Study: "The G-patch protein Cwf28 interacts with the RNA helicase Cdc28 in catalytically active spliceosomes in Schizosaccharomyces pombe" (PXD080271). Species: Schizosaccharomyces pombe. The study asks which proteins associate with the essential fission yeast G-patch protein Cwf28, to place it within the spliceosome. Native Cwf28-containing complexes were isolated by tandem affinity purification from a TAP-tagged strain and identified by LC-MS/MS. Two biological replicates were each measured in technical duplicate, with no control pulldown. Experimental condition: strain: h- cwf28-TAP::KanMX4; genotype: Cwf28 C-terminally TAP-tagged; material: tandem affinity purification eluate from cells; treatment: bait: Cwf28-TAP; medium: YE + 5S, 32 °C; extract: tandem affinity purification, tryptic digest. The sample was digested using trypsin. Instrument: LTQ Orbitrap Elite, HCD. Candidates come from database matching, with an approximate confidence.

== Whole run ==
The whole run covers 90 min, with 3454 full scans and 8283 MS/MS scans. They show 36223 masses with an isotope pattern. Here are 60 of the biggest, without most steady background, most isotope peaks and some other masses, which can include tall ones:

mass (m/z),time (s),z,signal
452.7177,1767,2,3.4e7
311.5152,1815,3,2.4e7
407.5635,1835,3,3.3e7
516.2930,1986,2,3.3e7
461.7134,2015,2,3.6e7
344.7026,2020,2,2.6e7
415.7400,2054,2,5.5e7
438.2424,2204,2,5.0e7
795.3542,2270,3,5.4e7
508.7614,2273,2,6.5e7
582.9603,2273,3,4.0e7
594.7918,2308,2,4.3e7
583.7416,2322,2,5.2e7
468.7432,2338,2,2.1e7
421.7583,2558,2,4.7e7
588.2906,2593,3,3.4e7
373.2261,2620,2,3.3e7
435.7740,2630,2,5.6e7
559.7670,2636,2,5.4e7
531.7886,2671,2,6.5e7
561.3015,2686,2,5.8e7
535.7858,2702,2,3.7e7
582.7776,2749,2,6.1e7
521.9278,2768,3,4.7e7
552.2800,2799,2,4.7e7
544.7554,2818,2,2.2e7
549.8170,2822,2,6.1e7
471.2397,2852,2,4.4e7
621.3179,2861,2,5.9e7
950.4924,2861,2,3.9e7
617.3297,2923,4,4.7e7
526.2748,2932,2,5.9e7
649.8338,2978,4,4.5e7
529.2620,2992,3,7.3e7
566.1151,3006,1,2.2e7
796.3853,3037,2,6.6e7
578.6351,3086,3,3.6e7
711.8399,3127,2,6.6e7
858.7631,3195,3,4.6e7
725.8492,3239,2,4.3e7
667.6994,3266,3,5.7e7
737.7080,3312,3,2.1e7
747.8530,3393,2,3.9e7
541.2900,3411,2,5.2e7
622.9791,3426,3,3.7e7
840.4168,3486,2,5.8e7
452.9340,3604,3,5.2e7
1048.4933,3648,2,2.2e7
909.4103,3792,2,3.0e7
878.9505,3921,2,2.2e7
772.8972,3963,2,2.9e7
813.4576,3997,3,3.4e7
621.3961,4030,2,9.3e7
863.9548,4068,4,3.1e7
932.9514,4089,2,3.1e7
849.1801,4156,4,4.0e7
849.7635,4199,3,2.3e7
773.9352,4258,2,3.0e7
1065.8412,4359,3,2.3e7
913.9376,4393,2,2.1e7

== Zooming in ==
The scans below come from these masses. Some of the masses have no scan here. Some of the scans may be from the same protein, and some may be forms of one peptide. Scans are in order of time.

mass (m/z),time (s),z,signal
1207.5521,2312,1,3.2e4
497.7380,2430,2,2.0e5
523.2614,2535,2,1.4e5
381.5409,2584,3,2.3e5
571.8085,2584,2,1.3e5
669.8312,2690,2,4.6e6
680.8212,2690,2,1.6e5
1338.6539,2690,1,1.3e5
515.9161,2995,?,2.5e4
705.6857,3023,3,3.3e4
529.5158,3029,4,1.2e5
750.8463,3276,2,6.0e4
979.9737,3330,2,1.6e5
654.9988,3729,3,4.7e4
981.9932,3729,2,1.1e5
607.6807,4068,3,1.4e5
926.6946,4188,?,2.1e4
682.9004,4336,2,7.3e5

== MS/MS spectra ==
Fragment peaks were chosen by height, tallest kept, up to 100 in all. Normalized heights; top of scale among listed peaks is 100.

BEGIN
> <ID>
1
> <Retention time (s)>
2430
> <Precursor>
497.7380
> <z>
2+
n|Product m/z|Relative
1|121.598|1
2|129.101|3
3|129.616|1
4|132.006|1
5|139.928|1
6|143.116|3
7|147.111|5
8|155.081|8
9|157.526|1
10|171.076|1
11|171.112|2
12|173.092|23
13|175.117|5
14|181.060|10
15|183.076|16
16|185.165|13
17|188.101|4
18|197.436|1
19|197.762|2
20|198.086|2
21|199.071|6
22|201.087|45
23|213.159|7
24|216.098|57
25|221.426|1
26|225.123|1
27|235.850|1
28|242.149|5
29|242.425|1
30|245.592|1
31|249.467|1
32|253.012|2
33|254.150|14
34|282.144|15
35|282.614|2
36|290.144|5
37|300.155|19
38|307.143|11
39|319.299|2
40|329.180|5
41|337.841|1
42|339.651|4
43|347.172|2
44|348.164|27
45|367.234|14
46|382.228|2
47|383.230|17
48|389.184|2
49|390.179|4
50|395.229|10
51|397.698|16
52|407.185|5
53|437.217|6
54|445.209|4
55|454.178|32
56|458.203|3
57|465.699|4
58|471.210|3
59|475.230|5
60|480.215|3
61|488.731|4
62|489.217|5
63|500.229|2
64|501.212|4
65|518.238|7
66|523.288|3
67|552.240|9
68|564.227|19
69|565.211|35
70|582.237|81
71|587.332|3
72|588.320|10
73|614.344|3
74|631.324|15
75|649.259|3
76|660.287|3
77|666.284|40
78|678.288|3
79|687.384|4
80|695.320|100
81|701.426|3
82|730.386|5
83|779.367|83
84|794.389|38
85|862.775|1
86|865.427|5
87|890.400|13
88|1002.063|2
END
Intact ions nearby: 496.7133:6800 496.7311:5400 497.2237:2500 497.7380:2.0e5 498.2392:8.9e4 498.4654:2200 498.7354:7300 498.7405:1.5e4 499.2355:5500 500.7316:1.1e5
Top candidate: EAVIQM[Oxidation]C[Carbamidomethyl]K
Confidence: near certain
Protein: Elongator complex protein 1 (elp1, O59704)
Peaks accounted for: y1+ +K 147.111, y2+ +C[Carbamidomethyl] 307.143, y3+ +M[Oxidation] 454.178, y4+ +Q 582.237, y5+ +I 695.320, y5++ 348.164, y6+ +V 794.389, y6++ 397.698, y7+ +A 865.427, b2+ +EA 201.087, b3+ +V 300.155, y1-H2O+ 129.101, y3-CH4SO+ 390.179, y4-CH4SO+ 518.238, y4-H2O+ 564.227, y4-NH3+ 565.211, y5-CH4SO+ 631.324, y5-NH3+ 678.288, y5-NH3++ 339.651, y6-CH4SO+ 730.386, y6-NH3++ 389.184, b2-H2O+ 183.076, b3-H2O+ 282.144, b4-H2O+ 395.229, b5-H2O+ 523.288, a2+ 173.092, precursor-H2O++ 488.731, AV internal 171.112, VI-CO internal 185.165, VI internal 213.159, IQ internal 242.149
Probable second peptide in the scan: SQLNDFDR (2+), giving y1+ 175.117, b2+ 216.098, y2+ 290.144, b3+ 329.180, y3+ 437.217, y4+ 552.240, y5+ 666.284, y6+ 779.367

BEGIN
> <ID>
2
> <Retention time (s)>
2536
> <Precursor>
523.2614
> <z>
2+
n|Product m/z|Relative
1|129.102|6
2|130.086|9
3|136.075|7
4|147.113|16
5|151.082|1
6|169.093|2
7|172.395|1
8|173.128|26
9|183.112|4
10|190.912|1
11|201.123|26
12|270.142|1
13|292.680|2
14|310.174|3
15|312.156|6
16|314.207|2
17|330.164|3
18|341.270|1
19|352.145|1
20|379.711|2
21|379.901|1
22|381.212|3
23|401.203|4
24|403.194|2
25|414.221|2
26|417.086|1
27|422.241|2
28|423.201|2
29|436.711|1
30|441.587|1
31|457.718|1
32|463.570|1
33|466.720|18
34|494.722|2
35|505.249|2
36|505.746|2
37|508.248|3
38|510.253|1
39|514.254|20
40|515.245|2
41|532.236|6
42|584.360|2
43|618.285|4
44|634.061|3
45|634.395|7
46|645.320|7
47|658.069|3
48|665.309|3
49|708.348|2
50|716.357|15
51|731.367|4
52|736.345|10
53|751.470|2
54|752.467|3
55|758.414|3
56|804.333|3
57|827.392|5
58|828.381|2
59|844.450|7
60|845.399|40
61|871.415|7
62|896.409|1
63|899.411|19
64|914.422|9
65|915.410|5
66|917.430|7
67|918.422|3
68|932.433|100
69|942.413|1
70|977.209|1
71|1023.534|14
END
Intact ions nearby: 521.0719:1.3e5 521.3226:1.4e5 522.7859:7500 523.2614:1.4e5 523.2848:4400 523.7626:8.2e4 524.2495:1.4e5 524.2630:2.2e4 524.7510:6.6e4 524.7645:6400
Top candidate: ISEAIEAYK with a sodium ion in place of a proton (+21.982 Da); the site is not settled
Confidence: very likely
Protein: Elongator complex protein 1 (elp1, O59704)
Peaks accounted for: y1+ +K 147.113, y2+ +Y 310.174, y3+ +A 381.212, y4+ +E[Cation:Na] 532.236, y5+ +I 645.320, y6+ +A 716.357, y7+ +E 845.399, y7++ 423.201, y8+ +S 932.433, y8++ 466.720, b2+ +IS 201.123, b3+ +E 330.164, b4+ +A 401.203, b6+ +IE[Cation:Na] 665.309, b7+ +A 736.345, b8+ +Y 899.411, y1-H2O+ 129.102, y1-NH3+ 130.086, y7-H2O+ 827.392, y7-NH3+ 828.381, y8-H2O+ 914.422, y8-NH3+ 915.410, y8-H2O++ 457.718, b2-H2O+ 183.112, b3-H2O+ 312.156, a2+ 173.128, a7+ 708.348, a8+ 871.415, precursor-H2O++ 514.254, Y immonium 136.075

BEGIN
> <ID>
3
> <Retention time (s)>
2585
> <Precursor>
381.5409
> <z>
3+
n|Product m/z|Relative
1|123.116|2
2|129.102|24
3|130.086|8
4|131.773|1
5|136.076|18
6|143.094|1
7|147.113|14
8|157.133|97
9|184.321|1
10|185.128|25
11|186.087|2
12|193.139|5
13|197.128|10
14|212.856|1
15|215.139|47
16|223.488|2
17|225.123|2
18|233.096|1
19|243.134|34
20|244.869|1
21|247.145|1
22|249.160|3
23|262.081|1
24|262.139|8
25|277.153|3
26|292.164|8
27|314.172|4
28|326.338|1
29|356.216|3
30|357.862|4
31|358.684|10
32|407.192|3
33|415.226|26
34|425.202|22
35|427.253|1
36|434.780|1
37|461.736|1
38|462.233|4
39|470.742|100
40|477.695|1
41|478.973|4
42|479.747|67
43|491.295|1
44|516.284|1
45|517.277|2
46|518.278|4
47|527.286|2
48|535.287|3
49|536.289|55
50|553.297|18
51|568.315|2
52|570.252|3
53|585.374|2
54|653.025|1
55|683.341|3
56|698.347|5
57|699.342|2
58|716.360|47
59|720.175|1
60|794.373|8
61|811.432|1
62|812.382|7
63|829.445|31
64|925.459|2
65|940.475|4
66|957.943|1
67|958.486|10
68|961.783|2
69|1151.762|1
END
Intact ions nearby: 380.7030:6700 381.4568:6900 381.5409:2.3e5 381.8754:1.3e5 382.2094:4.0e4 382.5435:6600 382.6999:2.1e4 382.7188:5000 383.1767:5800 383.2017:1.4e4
Top candidate: ALELYKYDK
Confidence: near certain
Protein: Elongator complex protein 1 (elp1, O59704)
Peaks accounted for: y1+ +K 147.113, y2+ +D 262.139, y3+ +Y 425.202, y4+ +K 553.297, y4++ 277.153, y5+ +Y 716.360, y5++ 358.684, y6+ +L 829.445, y6++ 415.226, y7+ +E 958.486, y7++ 479.747, y8++ +L 536.289, y8+++ 357.862, b2+ +AL 185.128, b3+ +E 314.172, b4+ +L 427.253, y1-H2O+ 129.102, y1-NH3+ 130.086, y3-H2O+ 407.192, y4-H2O+ 535.287, y5-H2O+ 698.347, y6-H2O+ 811.432, y7-H2O+ 940.475, y7-H2O++ 470.742, y8-H2O++ 527.286, a2+ 157.133, LE-CO internal 215.139, LE-H2O internal 225.123, LE internal 243.134, YK internal 292.164, LEL internal 356.216, LYKY internal 568.315, YKYD internal 570.252, Y immonium 136.076

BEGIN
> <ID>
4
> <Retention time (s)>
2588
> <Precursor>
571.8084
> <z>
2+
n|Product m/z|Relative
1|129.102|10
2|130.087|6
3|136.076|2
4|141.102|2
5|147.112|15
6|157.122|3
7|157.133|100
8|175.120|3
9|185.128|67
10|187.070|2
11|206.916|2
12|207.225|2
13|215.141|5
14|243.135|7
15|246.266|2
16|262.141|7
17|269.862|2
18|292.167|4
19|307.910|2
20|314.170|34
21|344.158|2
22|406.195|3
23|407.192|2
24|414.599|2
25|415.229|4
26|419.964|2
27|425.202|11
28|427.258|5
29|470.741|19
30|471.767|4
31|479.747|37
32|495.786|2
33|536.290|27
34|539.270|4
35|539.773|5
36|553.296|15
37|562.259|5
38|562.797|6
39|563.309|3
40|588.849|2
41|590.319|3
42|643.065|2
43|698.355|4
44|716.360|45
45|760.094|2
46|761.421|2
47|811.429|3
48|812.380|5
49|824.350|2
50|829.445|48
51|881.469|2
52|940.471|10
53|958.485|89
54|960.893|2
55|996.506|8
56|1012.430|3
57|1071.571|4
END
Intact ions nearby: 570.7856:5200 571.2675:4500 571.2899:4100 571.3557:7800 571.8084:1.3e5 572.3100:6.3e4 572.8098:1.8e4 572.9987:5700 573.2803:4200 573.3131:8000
Same neutral mass as scan 3, in a different charge state and at about the same time. The peaks in common include scan 3's y3+, y4+, y5+, y6+, y6++, y7+, y7++ and y8++.
Top candidate: ALELYKYDK
Confidence: near certain
Protein: Elongator complex protein 1 (elp1, O59704)
Peaks accounted for: y1+ +K 147.112, y2+ +D 262.141, y3+ +Y 425.202, y4+ +K 553.296, y5+ +Y 716.360, y6+ +L 829.445, y6++ 415.229, y7+ +E 958.485, y7++ 479.747, y8+ +L 1071.571, y8++ 536.290, b2+ +AL 185.128, b3+ +E 314.170, b4+ +L 427.258, b5+ +Y 590.319, b7+ +KY 881.469, b8+ +D 996.506, y1-H2O+ 129.102, y1-NH3+ 130.087, y3-H2O+ 407.192, y5-H2O+ 698.355, y6-H2O+ 811.429, y7-H2O+ 940.471, y7-H2O++ 470.741, a2+ 157.133, precursor-H2O++ 562.797, LE internal 243.135, YK internal 292.167, ELY internal 406.195, Y immonium 136.076

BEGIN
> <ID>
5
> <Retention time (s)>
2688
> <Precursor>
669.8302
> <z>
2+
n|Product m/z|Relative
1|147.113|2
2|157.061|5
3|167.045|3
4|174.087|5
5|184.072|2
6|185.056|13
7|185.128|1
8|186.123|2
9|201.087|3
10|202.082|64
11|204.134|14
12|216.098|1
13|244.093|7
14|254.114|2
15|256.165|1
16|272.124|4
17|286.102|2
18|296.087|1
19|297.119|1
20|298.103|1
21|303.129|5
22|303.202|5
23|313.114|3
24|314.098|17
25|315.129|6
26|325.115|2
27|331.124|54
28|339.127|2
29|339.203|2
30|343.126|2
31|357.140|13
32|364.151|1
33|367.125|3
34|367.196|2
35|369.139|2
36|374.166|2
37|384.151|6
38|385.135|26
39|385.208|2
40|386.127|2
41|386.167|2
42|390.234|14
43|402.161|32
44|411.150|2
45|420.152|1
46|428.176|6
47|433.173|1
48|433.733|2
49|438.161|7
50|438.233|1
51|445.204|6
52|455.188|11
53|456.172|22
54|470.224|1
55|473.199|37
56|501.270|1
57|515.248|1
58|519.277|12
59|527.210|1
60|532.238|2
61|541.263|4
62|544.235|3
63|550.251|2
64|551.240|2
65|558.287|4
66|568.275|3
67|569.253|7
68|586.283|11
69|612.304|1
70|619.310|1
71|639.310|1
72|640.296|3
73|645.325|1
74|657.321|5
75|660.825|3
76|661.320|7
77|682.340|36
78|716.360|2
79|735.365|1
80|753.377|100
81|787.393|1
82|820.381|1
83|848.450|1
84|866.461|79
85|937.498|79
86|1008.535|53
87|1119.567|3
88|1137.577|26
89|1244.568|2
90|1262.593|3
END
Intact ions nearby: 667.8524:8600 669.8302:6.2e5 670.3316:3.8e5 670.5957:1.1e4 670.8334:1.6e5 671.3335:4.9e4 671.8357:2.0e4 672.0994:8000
Top candidate: SNEAAIAYESVGK
Confidence: near certain
Protein: Elongator complex protein 1 (elp1, O59704)
Peaks accounted for: y1+ +K 147.113, y2+ +G 204.134, y3+ +V 303.202, y4+ +S 390.234, y5+ +E 519.277, y6+ +Y 682.340, y7+ +A 753.377, y8+ +I 866.461, y8++ 433.733, y9+ +A 937.498, y10+ +A 1008.535, y11+ +E 1137.577, b2+ +SN 202.082, b3+ +E 331.124, b4+ +A 402.161, b5+ +A 473.199, b6+ +I 586.283, b7+ +A 657.321, b8+ +Y 820.381, y2-H2O+ 186.123, y5-H2O+ 501.270, y7-H2O+ 735.365, y8-H2O+ 848.450, y11-H2O+ 1119.567, b2-H2O+ 184.072, b2-NH3+ 185.056, b3-H2O+ 313.114, b3-NH3+ 314.098, b4-H2O+ 384.151, b4-NH3+ 385.135, b5-H2O+ 455.188, b5-NH3+ 456.172, b6-H2O+ 568.275, b6-NH3+ 569.253, b7-H2O+ 639.310, b7-NH3+ 640.296, a2+ 174.087, a3+ 303.129, a4+ 374.166, a5+ 445.204, a6+ 558.287, precursor-H2O++ 660.825, precursor-NH3++ 661.320, AI internal 185.128, EA internal 201.087, NE-CO internal 216.098, NE internal 244.093, EAA-H2O internal 254.114, AAI internal 256.165, EAA internal 272.124, NEA-H2O internal 297.119, NEA internal 315.129, AYE internal 364.151, EAAI internal 385.208, NEAA internal 386.167

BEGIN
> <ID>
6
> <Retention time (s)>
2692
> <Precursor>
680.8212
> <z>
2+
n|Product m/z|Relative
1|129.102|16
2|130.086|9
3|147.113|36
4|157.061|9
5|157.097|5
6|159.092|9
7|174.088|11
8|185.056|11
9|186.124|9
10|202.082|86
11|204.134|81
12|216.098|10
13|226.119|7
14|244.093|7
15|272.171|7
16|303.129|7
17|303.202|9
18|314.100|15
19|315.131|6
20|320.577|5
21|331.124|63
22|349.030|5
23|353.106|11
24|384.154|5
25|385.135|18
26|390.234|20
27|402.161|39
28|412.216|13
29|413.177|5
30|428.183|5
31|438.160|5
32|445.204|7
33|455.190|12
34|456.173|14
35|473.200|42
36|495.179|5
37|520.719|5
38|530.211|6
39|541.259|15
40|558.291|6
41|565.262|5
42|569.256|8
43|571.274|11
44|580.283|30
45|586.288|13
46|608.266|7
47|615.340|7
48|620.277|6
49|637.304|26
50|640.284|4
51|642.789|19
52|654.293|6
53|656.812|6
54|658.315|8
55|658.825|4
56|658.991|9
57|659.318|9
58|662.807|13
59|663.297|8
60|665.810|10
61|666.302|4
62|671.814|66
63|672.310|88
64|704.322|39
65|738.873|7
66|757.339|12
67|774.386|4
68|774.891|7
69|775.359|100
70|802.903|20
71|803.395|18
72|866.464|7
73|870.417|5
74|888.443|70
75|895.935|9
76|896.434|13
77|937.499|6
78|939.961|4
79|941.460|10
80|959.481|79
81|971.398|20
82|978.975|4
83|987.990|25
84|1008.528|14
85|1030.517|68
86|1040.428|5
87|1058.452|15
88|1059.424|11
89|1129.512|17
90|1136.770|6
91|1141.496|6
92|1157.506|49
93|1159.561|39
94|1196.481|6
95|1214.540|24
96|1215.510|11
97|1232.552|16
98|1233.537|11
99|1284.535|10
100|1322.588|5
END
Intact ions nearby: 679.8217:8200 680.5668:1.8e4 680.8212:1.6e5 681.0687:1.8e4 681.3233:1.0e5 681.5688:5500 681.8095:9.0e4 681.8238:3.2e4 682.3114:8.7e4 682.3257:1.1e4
Against scan 5, this peptide measures about 21.98 Da heavier. Recurring here: scan 5's b3+, b4+, b5+, b6+, y1+, y2+, y3+ and y4+. Shifted by that mass: scan 5's y5+ to 541.259, y6+ to 704.322, y7+ to 775.359, y8+ to 888.443, y9+ to 959.481.
Top candidate: SNEAAIAYESVGK with a sodium ion in place of a proton (+21.982 Da) (unlocalised)
Confidence: very likely
Protein: Elongator complex protein 1 (elp1, O59704)
Peaks accounted for: y1+ +K 147.113, y2+ +G 204.134, y3+ +V 303.202, y4+ +S 390.234, y5+ +E[Cation:Na] 541.259, y6+ +Y 704.322, y7+ +A 775.359, y8+ +I 888.443, y9+ +A 959.481, y10+ +A 1030.517, y11+ +E 1159.561, y11++ 580.283, y12++ +N 637.304, b2+ +SN 202.082, b3+ +E 331.124, b4+ +A 402.161, b5+ +A 473.200, b6+ +I 586.288, b11+ 1157.506, b12+ +G 1214.540, y1-H2O+ 129.102, y1-NH3+ 130.086, y2-H2O+ 186.124, y11-H2O++ 571.274, b2-NH3+ 185.056, b3-NH3+ 314.100, b4-H2O+ 384.154, b4-NH3+ 385.135, b5-H2O+ 455.190, b5-NH3+ 456.173, b6-NH3+ 569.256, b10-H2O+ 1040.428, a2+ 174.088, a3+ 303.129, a5+ 445.204, a6+ 558.291, a11+ 1129.512, precursor-H2O++ 671.814, precursor-NH3++ 672.310, VG internal 157.097, NE-CO internal 216.098, NE internal 244.093, NEA internal 315.131

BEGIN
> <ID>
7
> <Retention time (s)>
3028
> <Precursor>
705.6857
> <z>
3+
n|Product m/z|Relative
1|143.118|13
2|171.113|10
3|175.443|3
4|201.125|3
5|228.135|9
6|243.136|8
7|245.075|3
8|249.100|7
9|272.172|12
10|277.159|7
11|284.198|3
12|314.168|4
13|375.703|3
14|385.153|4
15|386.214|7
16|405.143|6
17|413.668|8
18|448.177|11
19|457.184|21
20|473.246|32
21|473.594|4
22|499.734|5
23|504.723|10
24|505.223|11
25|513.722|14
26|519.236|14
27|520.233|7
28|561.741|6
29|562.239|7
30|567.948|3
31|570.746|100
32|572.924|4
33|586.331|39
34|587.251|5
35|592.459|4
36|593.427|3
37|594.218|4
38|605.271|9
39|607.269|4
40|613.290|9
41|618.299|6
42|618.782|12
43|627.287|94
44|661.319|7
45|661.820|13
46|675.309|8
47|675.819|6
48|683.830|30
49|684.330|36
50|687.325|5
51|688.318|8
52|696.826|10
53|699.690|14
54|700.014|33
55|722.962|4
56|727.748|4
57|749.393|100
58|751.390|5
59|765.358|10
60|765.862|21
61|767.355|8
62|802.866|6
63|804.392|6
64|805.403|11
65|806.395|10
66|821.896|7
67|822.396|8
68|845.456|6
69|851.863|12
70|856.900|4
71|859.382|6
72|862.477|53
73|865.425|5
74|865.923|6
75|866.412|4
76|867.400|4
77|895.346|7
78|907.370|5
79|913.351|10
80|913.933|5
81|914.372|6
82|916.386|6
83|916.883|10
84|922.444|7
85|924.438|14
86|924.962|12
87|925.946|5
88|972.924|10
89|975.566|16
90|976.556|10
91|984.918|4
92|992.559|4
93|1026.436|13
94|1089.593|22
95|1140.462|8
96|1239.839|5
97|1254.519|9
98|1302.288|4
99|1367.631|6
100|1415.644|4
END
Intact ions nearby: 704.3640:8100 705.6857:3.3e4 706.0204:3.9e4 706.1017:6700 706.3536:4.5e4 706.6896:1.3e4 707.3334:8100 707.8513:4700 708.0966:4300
Top candidate: REHC[Carbamidomethyl]DAGSINLLYLSNPR
Confidence: near certain
Protein: Elongator complex protein 1 (elp1, O59704)
Peaks accounted for: y2+ +PR 272.172, y3+ +N 386.214, y4+ +S 473.246, y5+ +L 586.331, y6+ +Y 749.393, y7+ +L 862.477, y8+ +L 975.566, y9+ +N 1089.593, b6++ 385.153, b7++ +G 413.668, b8+ +S 913.351, b8++ 457.184, b9+ +I 1026.436, b9++ 513.722, b10++ +N 570.746, b11++ +L 627.287, b12++ +L 683.830, b13++ +Y 765.358, b14++ +L 821.896, b15++ +S 865.425, b16++ +N 922.444, y7-NH3+ 845.456, b8-H2O+ 895.346, b8-H2O++ 448.177, b9-H2O++ 504.723, b10-H2O++ 561.741, b10-NH3++ 562.239, b11-NH3++ 618.782, b12-NH3++ 675.309, b15-NH3++ 856.900, b16-NH3++ 913.933, precursor-H2O+++ 699.690, precursor-NH3+++ 700.014, SI internal 201.125, IN internal 228.135, b9-H2O++ isotope 505.223, b12++ isotope 684.330, b14++ isotope 822.396, b15++ isotope 865.923

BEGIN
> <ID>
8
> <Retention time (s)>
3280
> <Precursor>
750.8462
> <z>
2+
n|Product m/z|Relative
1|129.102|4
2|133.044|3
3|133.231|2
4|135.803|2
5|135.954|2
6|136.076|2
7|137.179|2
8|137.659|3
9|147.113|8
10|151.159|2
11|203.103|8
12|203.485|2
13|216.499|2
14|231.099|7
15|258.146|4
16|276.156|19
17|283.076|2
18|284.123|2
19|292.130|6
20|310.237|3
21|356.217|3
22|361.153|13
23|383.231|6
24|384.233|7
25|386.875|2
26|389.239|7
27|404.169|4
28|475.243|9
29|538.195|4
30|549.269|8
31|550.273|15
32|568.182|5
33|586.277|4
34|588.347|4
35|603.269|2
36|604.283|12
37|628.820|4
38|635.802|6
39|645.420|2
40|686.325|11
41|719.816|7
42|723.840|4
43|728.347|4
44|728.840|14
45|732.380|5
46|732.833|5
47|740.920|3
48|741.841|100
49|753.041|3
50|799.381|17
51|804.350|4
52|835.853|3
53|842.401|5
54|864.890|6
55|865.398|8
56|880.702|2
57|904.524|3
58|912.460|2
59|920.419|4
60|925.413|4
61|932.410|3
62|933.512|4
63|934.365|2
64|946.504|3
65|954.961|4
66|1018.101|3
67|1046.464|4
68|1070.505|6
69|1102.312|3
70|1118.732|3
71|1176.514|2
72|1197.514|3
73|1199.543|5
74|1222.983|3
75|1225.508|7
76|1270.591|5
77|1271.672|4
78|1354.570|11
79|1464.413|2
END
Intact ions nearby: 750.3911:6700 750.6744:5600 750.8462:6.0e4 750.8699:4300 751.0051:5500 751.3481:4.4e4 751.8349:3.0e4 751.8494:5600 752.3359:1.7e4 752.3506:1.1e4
Top candidate: ETAEDLASLC[Carbamidomethyl]IEK with a sodium ion in place of a proton (+21.982 Da) (unlocalised)
Confidence: very likely
Protein: Elongator complex protein 1 (elp1, O59704)
Peaks accounted for: y1+ +K 147.113, y2+ +E 276.156, y3+ +I 389.239, y4+ +C[Carbamidomethyl] 549.269, y8+ 933.512, y9+ +D[Cation:Na] 1070.505, y10+ +E 1199.543, y11+ +A 1270.591, y11++ 635.802, y12++ +T 686.325, b2+ +ET 231.099, b5+ +AED[Cation:Na] 568.182, b12+ 1354.570, y1-H2O+ 129.102, y2-H2O+ 258.146, b3-H2O+ 284.123, a2+ 203.103, precursor-H2O++ 741.841, SLC[Carbamidomethyl] internal 361.153, C(cam) immonium 133.044

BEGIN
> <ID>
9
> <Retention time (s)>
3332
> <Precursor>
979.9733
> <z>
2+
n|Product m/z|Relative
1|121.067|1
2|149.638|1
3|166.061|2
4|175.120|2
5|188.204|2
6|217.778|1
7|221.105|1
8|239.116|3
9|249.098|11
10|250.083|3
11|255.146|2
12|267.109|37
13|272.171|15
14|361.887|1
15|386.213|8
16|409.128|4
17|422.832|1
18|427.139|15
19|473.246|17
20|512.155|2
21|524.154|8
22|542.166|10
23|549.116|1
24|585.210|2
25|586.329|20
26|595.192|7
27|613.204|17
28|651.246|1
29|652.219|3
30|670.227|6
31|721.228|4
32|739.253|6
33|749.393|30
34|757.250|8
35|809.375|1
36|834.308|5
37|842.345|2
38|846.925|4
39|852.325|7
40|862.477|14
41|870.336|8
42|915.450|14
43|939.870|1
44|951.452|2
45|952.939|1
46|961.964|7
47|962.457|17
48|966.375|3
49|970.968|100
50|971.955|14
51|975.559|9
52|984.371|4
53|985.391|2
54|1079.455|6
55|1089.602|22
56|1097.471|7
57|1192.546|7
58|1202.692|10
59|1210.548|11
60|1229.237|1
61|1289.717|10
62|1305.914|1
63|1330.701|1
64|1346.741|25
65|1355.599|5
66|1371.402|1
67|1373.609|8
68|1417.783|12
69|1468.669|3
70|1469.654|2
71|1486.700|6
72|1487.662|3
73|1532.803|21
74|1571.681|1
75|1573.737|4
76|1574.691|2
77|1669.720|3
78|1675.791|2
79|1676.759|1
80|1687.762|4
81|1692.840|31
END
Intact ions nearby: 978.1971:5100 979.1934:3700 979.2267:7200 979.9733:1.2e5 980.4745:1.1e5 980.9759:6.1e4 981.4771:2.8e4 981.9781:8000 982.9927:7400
Against scan 7, the neutral mass is about 156.10 Da lighter. Shared peaks include that scan's y2+, y3+, y4+, y5+, y6+, y7+, y8+ and y9+. Moved by the same mass: scan 7's b8+ to 757.250 (b7+ here), b9+ to 870.336 (b8+ here).
Top candidate: EHC[Carbamidomethyl]DAGSINLLYLSNPR
Confidence: near certain
Protein: Elongator complex protein 1 (elp1, O59704)
Peaks accounted for: y1+ +R 175.120, y2+ +P 272.171, y3+ +N 386.213, y4+ +S 473.246, y5+ +L 586.329, y6+ +Y 749.393, y7+ +L 862.477, y8+ +L 975.559, y9+ +N 1089.602, y10+ +I 1202.692, y11+ +S 1289.717, y12+ +G 1346.741, y13+ +A 1417.783, y14+ +D 1532.803, y15+ +C[Carbamidomethyl] 1692.840, y15++ 846.925, y16++ +H 915.450, b2+ +EH 267.109, b3+ +C[Carbamidomethyl] 427.139, b4+ +D 542.166, b5+ +A 613.204, b6+ +G 670.227, b7+ +S 757.250, b8+ +I 870.336, b9+ +N 984.371, b10+ +L 1097.471, b11+ +L 1210.548, b12+ +Y 1373.609, b13+ +L 1486.700, b14+ +S 1573.737, b15+ +N 1687.762, y2-NH3+ 255.146, y15-NH3+ 1675.791, b2-H2O+ 249.098, b3-H2O+ 409.128, b4-H2O+ 524.154, b5-H2O+ 595.192, b6-H2O+ 652.219, b7-H2O+ 739.253, b8-H2O+ 852.325, b9-H2O+ 966.375, b10-H2O+ 1079.455, b11-H2O+ 1192.546, b12-H2O+ 1355.599, b13-NH3+ 1469.654, a2+ 239.116, a5+ 585.210, a8+ 842.345, precursor-H2O++ 970.968

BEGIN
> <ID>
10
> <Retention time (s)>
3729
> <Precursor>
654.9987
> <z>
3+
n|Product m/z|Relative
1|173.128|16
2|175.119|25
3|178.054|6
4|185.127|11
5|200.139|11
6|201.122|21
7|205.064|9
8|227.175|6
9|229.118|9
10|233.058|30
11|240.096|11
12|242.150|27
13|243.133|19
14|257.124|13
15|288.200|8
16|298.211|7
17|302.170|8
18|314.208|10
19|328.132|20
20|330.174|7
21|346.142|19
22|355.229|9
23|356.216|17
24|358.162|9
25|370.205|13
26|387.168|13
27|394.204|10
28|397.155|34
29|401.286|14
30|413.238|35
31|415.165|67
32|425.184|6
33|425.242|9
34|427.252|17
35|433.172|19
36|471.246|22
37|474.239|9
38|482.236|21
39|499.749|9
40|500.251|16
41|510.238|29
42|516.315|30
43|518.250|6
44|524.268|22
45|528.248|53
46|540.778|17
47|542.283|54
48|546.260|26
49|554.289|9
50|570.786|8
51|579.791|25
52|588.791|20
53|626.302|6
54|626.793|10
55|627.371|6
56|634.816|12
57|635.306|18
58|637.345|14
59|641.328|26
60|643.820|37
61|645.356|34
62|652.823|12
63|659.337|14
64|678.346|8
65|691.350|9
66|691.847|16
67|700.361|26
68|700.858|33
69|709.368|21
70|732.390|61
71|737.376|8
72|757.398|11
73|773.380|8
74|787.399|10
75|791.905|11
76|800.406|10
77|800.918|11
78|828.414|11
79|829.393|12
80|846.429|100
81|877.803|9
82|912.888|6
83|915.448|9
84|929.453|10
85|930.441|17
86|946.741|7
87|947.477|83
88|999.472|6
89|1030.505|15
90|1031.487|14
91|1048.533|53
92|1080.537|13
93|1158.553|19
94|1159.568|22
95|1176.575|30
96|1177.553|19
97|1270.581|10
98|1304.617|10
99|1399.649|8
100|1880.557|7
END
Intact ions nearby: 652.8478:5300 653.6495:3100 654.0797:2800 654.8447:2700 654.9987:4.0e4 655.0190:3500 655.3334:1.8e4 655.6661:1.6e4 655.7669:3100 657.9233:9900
Top candidate: ECLSILQQTTNSEDLIR
Confidence: near certain
Protein: Elongator complex protein 1 (elp1, O59704)
Peaks accounted for: y1+ +R 175.119, y2+ +I 288.200, y3+ +L 401.286, y4+ +D 516.315, y5+ +E 645.356, y6+ +S 732.390, y7+ +N 846.429, y8+ +T 947.477, y8++ 474.239, y9+ +T 1048.533, y10+ +Q 1176.575, y10++ 588.791, y11++ +Q 652.823, y12++ +L 709.368, b2+ +EC 233.058, b3+ +L 346.142, b4+ +S 433.172, b5+ +I 546.260, b6+ +L 659.337, b7+ +Q 787.399, b8+ +Q 915.448, y7-H2O+ 828.414, y7-NH3+ 829.393, y8-H2O+ 929.453, y8-NH3+ 930.441, y9-H2O+ 1030.505, y9-NH3+ 1031.487, y10-H2O+ 1158.553, y10-NH3+ 1159.568, y10-H2O++ 579.791, y11-H2O++ 643.820, y12-H2O++ 700.361, y12-NH3++ 700.858, y13-NH3++ 757.398, y14-H2O++ 800.406, y14-NH3++ 800.918, b3-H2O+ 328.132, b4-H2O+ 415.165, b5-H2O+ 528.248, b6-H2O+ 641.328, b9-NH3+ 999.472, a2+ 205.064, LS-CO internal 173.128, LS internal 201.122, IL internal 227.175, DL internal 229.118, LQ internal 242.150, QQ internal 257.124, LSI internal 314.208, EDL internal 358.162, LQQ internal 370.205, EDLI internal 471.246

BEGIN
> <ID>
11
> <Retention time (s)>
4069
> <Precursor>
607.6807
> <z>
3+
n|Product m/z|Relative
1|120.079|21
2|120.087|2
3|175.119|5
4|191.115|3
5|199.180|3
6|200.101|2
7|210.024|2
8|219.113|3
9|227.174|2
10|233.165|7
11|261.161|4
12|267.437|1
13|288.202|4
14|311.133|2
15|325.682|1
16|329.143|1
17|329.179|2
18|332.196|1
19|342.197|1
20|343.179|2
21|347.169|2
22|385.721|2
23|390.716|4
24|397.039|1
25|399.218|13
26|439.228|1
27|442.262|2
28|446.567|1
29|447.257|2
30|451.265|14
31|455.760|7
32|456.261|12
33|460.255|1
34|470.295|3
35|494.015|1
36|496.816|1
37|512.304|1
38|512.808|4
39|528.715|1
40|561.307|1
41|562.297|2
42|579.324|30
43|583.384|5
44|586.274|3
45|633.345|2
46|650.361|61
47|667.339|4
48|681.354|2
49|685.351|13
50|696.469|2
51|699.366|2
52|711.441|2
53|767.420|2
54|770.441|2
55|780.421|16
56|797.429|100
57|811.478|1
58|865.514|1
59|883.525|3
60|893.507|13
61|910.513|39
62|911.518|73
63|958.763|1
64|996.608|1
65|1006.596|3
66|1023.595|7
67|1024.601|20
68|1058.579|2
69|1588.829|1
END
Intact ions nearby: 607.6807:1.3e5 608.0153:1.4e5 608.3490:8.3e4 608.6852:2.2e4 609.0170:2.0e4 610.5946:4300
Top candidate: EAQKEVLIIFAQYLR
Confidence: near certain
Protein: Elongator complex protein 1 (elp1, O59704)
Peaks accounted for: y1+ +R 175.119, y2+ +L 288.202, y3+ +Y 451.265, y4+ +Q 579.324, y5+ +A 650.361, y5++ 325.682, y6+ +F 797.429, y6++ 399.218, y7+ +I 910.513, y7++ 455.760, y8+ +I 1023.595, y8++ 512.304, b3+ +EAQ 329.143, b6+ +KEV 685.351, b6++ 343.179, b8+ +LI 911.518, b8++ 456.261, b9+ +I 1024.601, b9++ 512.808, b13++ 767.420, y4-NH3+ 562.297, b3-H2O+ 311.133, b4-H2O+ 439.228, b6-H2O+ 667.339, b7-H2O+ 780.421, b7-H2O++ 390.716, b8-H2O+ 893.507, b8-H2O++ 447.257, b9-H2O+ 1006.596, a8+ 883.525, a9+ 996.608, LI-CO internal 199.180, AQ internal 200.101, FA internal 219.113, LI internal 227.174, IF-CO internal 233.165, IF internal 261.161, IFA internal 332.196, FAQ internal 347.169, IFAQ internal 460.255, KEVL internal 470.295, F immonium 120.079

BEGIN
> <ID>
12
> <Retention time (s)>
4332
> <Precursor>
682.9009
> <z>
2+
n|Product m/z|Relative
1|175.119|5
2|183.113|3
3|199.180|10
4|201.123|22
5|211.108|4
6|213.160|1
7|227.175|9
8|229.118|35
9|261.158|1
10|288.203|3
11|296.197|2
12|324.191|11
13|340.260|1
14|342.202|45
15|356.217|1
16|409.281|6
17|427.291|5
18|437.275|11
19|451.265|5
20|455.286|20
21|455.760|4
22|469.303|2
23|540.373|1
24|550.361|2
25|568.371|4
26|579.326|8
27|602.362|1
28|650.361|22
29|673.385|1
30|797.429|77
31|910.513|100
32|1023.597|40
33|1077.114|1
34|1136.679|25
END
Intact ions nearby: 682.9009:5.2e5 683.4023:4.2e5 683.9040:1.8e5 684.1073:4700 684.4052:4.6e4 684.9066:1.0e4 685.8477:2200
Compared with scan 11, the neutral mass is about 456.23 Da lighter. Shared peaks include scan 11's y2+, y3+, y4+, y5+, y6+, y7+, y7++ and y8+. Shifted by that mass: that scan's b6+ to 229.118 (b2+ here), b8+ to 455.286 (b4+ here), b9+ to 568.371 (b5+ here).
Top candidate: EVLIIFAQYLR
Confidence: near certain
Protein: Elongator complex protein 1 (elp1, O59704)
Peaks accounted for: y1+ +R 175.119, y2+ +L 288.203, y3+ +Y 451.265, y4+ +Q 579.326, y5+ +A 650.361, y6+ +F 797.429, y7+ +I 910.513, y7++ 455.760, y8+ +I 1023.597, y9+ +L 1136.679, b2+ +EV 229.118, b3+ +L 342.202, b4+ +I 455.286, b5+ +I 568.371, b2-H2O+ 211.108, b3-H2O+ 324.191, b4-H2O+ 437.275, b5-H2O+ 550.361, a2+ 201.123, a4+ 427.291, a5+ 540.373, LI-CO internal 199.180, VL internal 213.160, LI internal 227.175, IF internal 261.158, LII internal 340.260

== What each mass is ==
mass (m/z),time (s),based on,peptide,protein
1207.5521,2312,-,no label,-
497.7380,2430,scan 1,EAVIQM[Oxidation]C[Carbamidomethyl]K,elp1
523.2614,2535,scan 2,ISEAIEAYK + a sodium ion in place of a proton (+21.982 Da) (site open),elp1
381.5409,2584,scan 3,ALELYKYDK,elp1
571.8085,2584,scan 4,ALELYKYDK,elp1
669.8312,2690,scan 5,SNEAAIAYESVGK,elp1
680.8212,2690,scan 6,SNEAAIAYESVGK with a sodium ion in place of a proton (+21.982 Da); the site is not settled,elp1
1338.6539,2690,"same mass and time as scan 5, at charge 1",SNEAAIAYESVGK,elp1
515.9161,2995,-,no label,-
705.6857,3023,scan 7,REHC[Carbamidomethyl]DAGSINLLYLSNPR,elp1
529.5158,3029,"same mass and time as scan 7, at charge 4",REHC[Carbamidomethyl]DAGSINLLYLSNPR,elp1
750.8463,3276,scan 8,"ETAEDLASLC[Carbamidomethyl]IEK and a sodium ion in place of a proton (+21.982 Da), position not fixed by the fragments",elp1
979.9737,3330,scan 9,EHC[Carbamidomethyl]DAGSINLLYLSNPR,elp1
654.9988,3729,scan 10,ECLSILQQTTNSEDLIR,elp1
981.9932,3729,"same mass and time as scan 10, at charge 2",ECLSILQQTTNSEDLIR,elp1
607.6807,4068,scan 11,EAQKEVLIIFAQYLR,elp1
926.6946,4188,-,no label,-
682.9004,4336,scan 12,EVLIIFAQYLR,elp1

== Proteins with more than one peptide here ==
- Scans 1, 2, 3, 4, 5, 6, 7, 8, 9, 10, 11 and 12: 10 peptides of Elongator complex protein 1 (elp1, O59704). These scans cover residues 918-941, 946-967 and 974-1029 of its 1253 residues.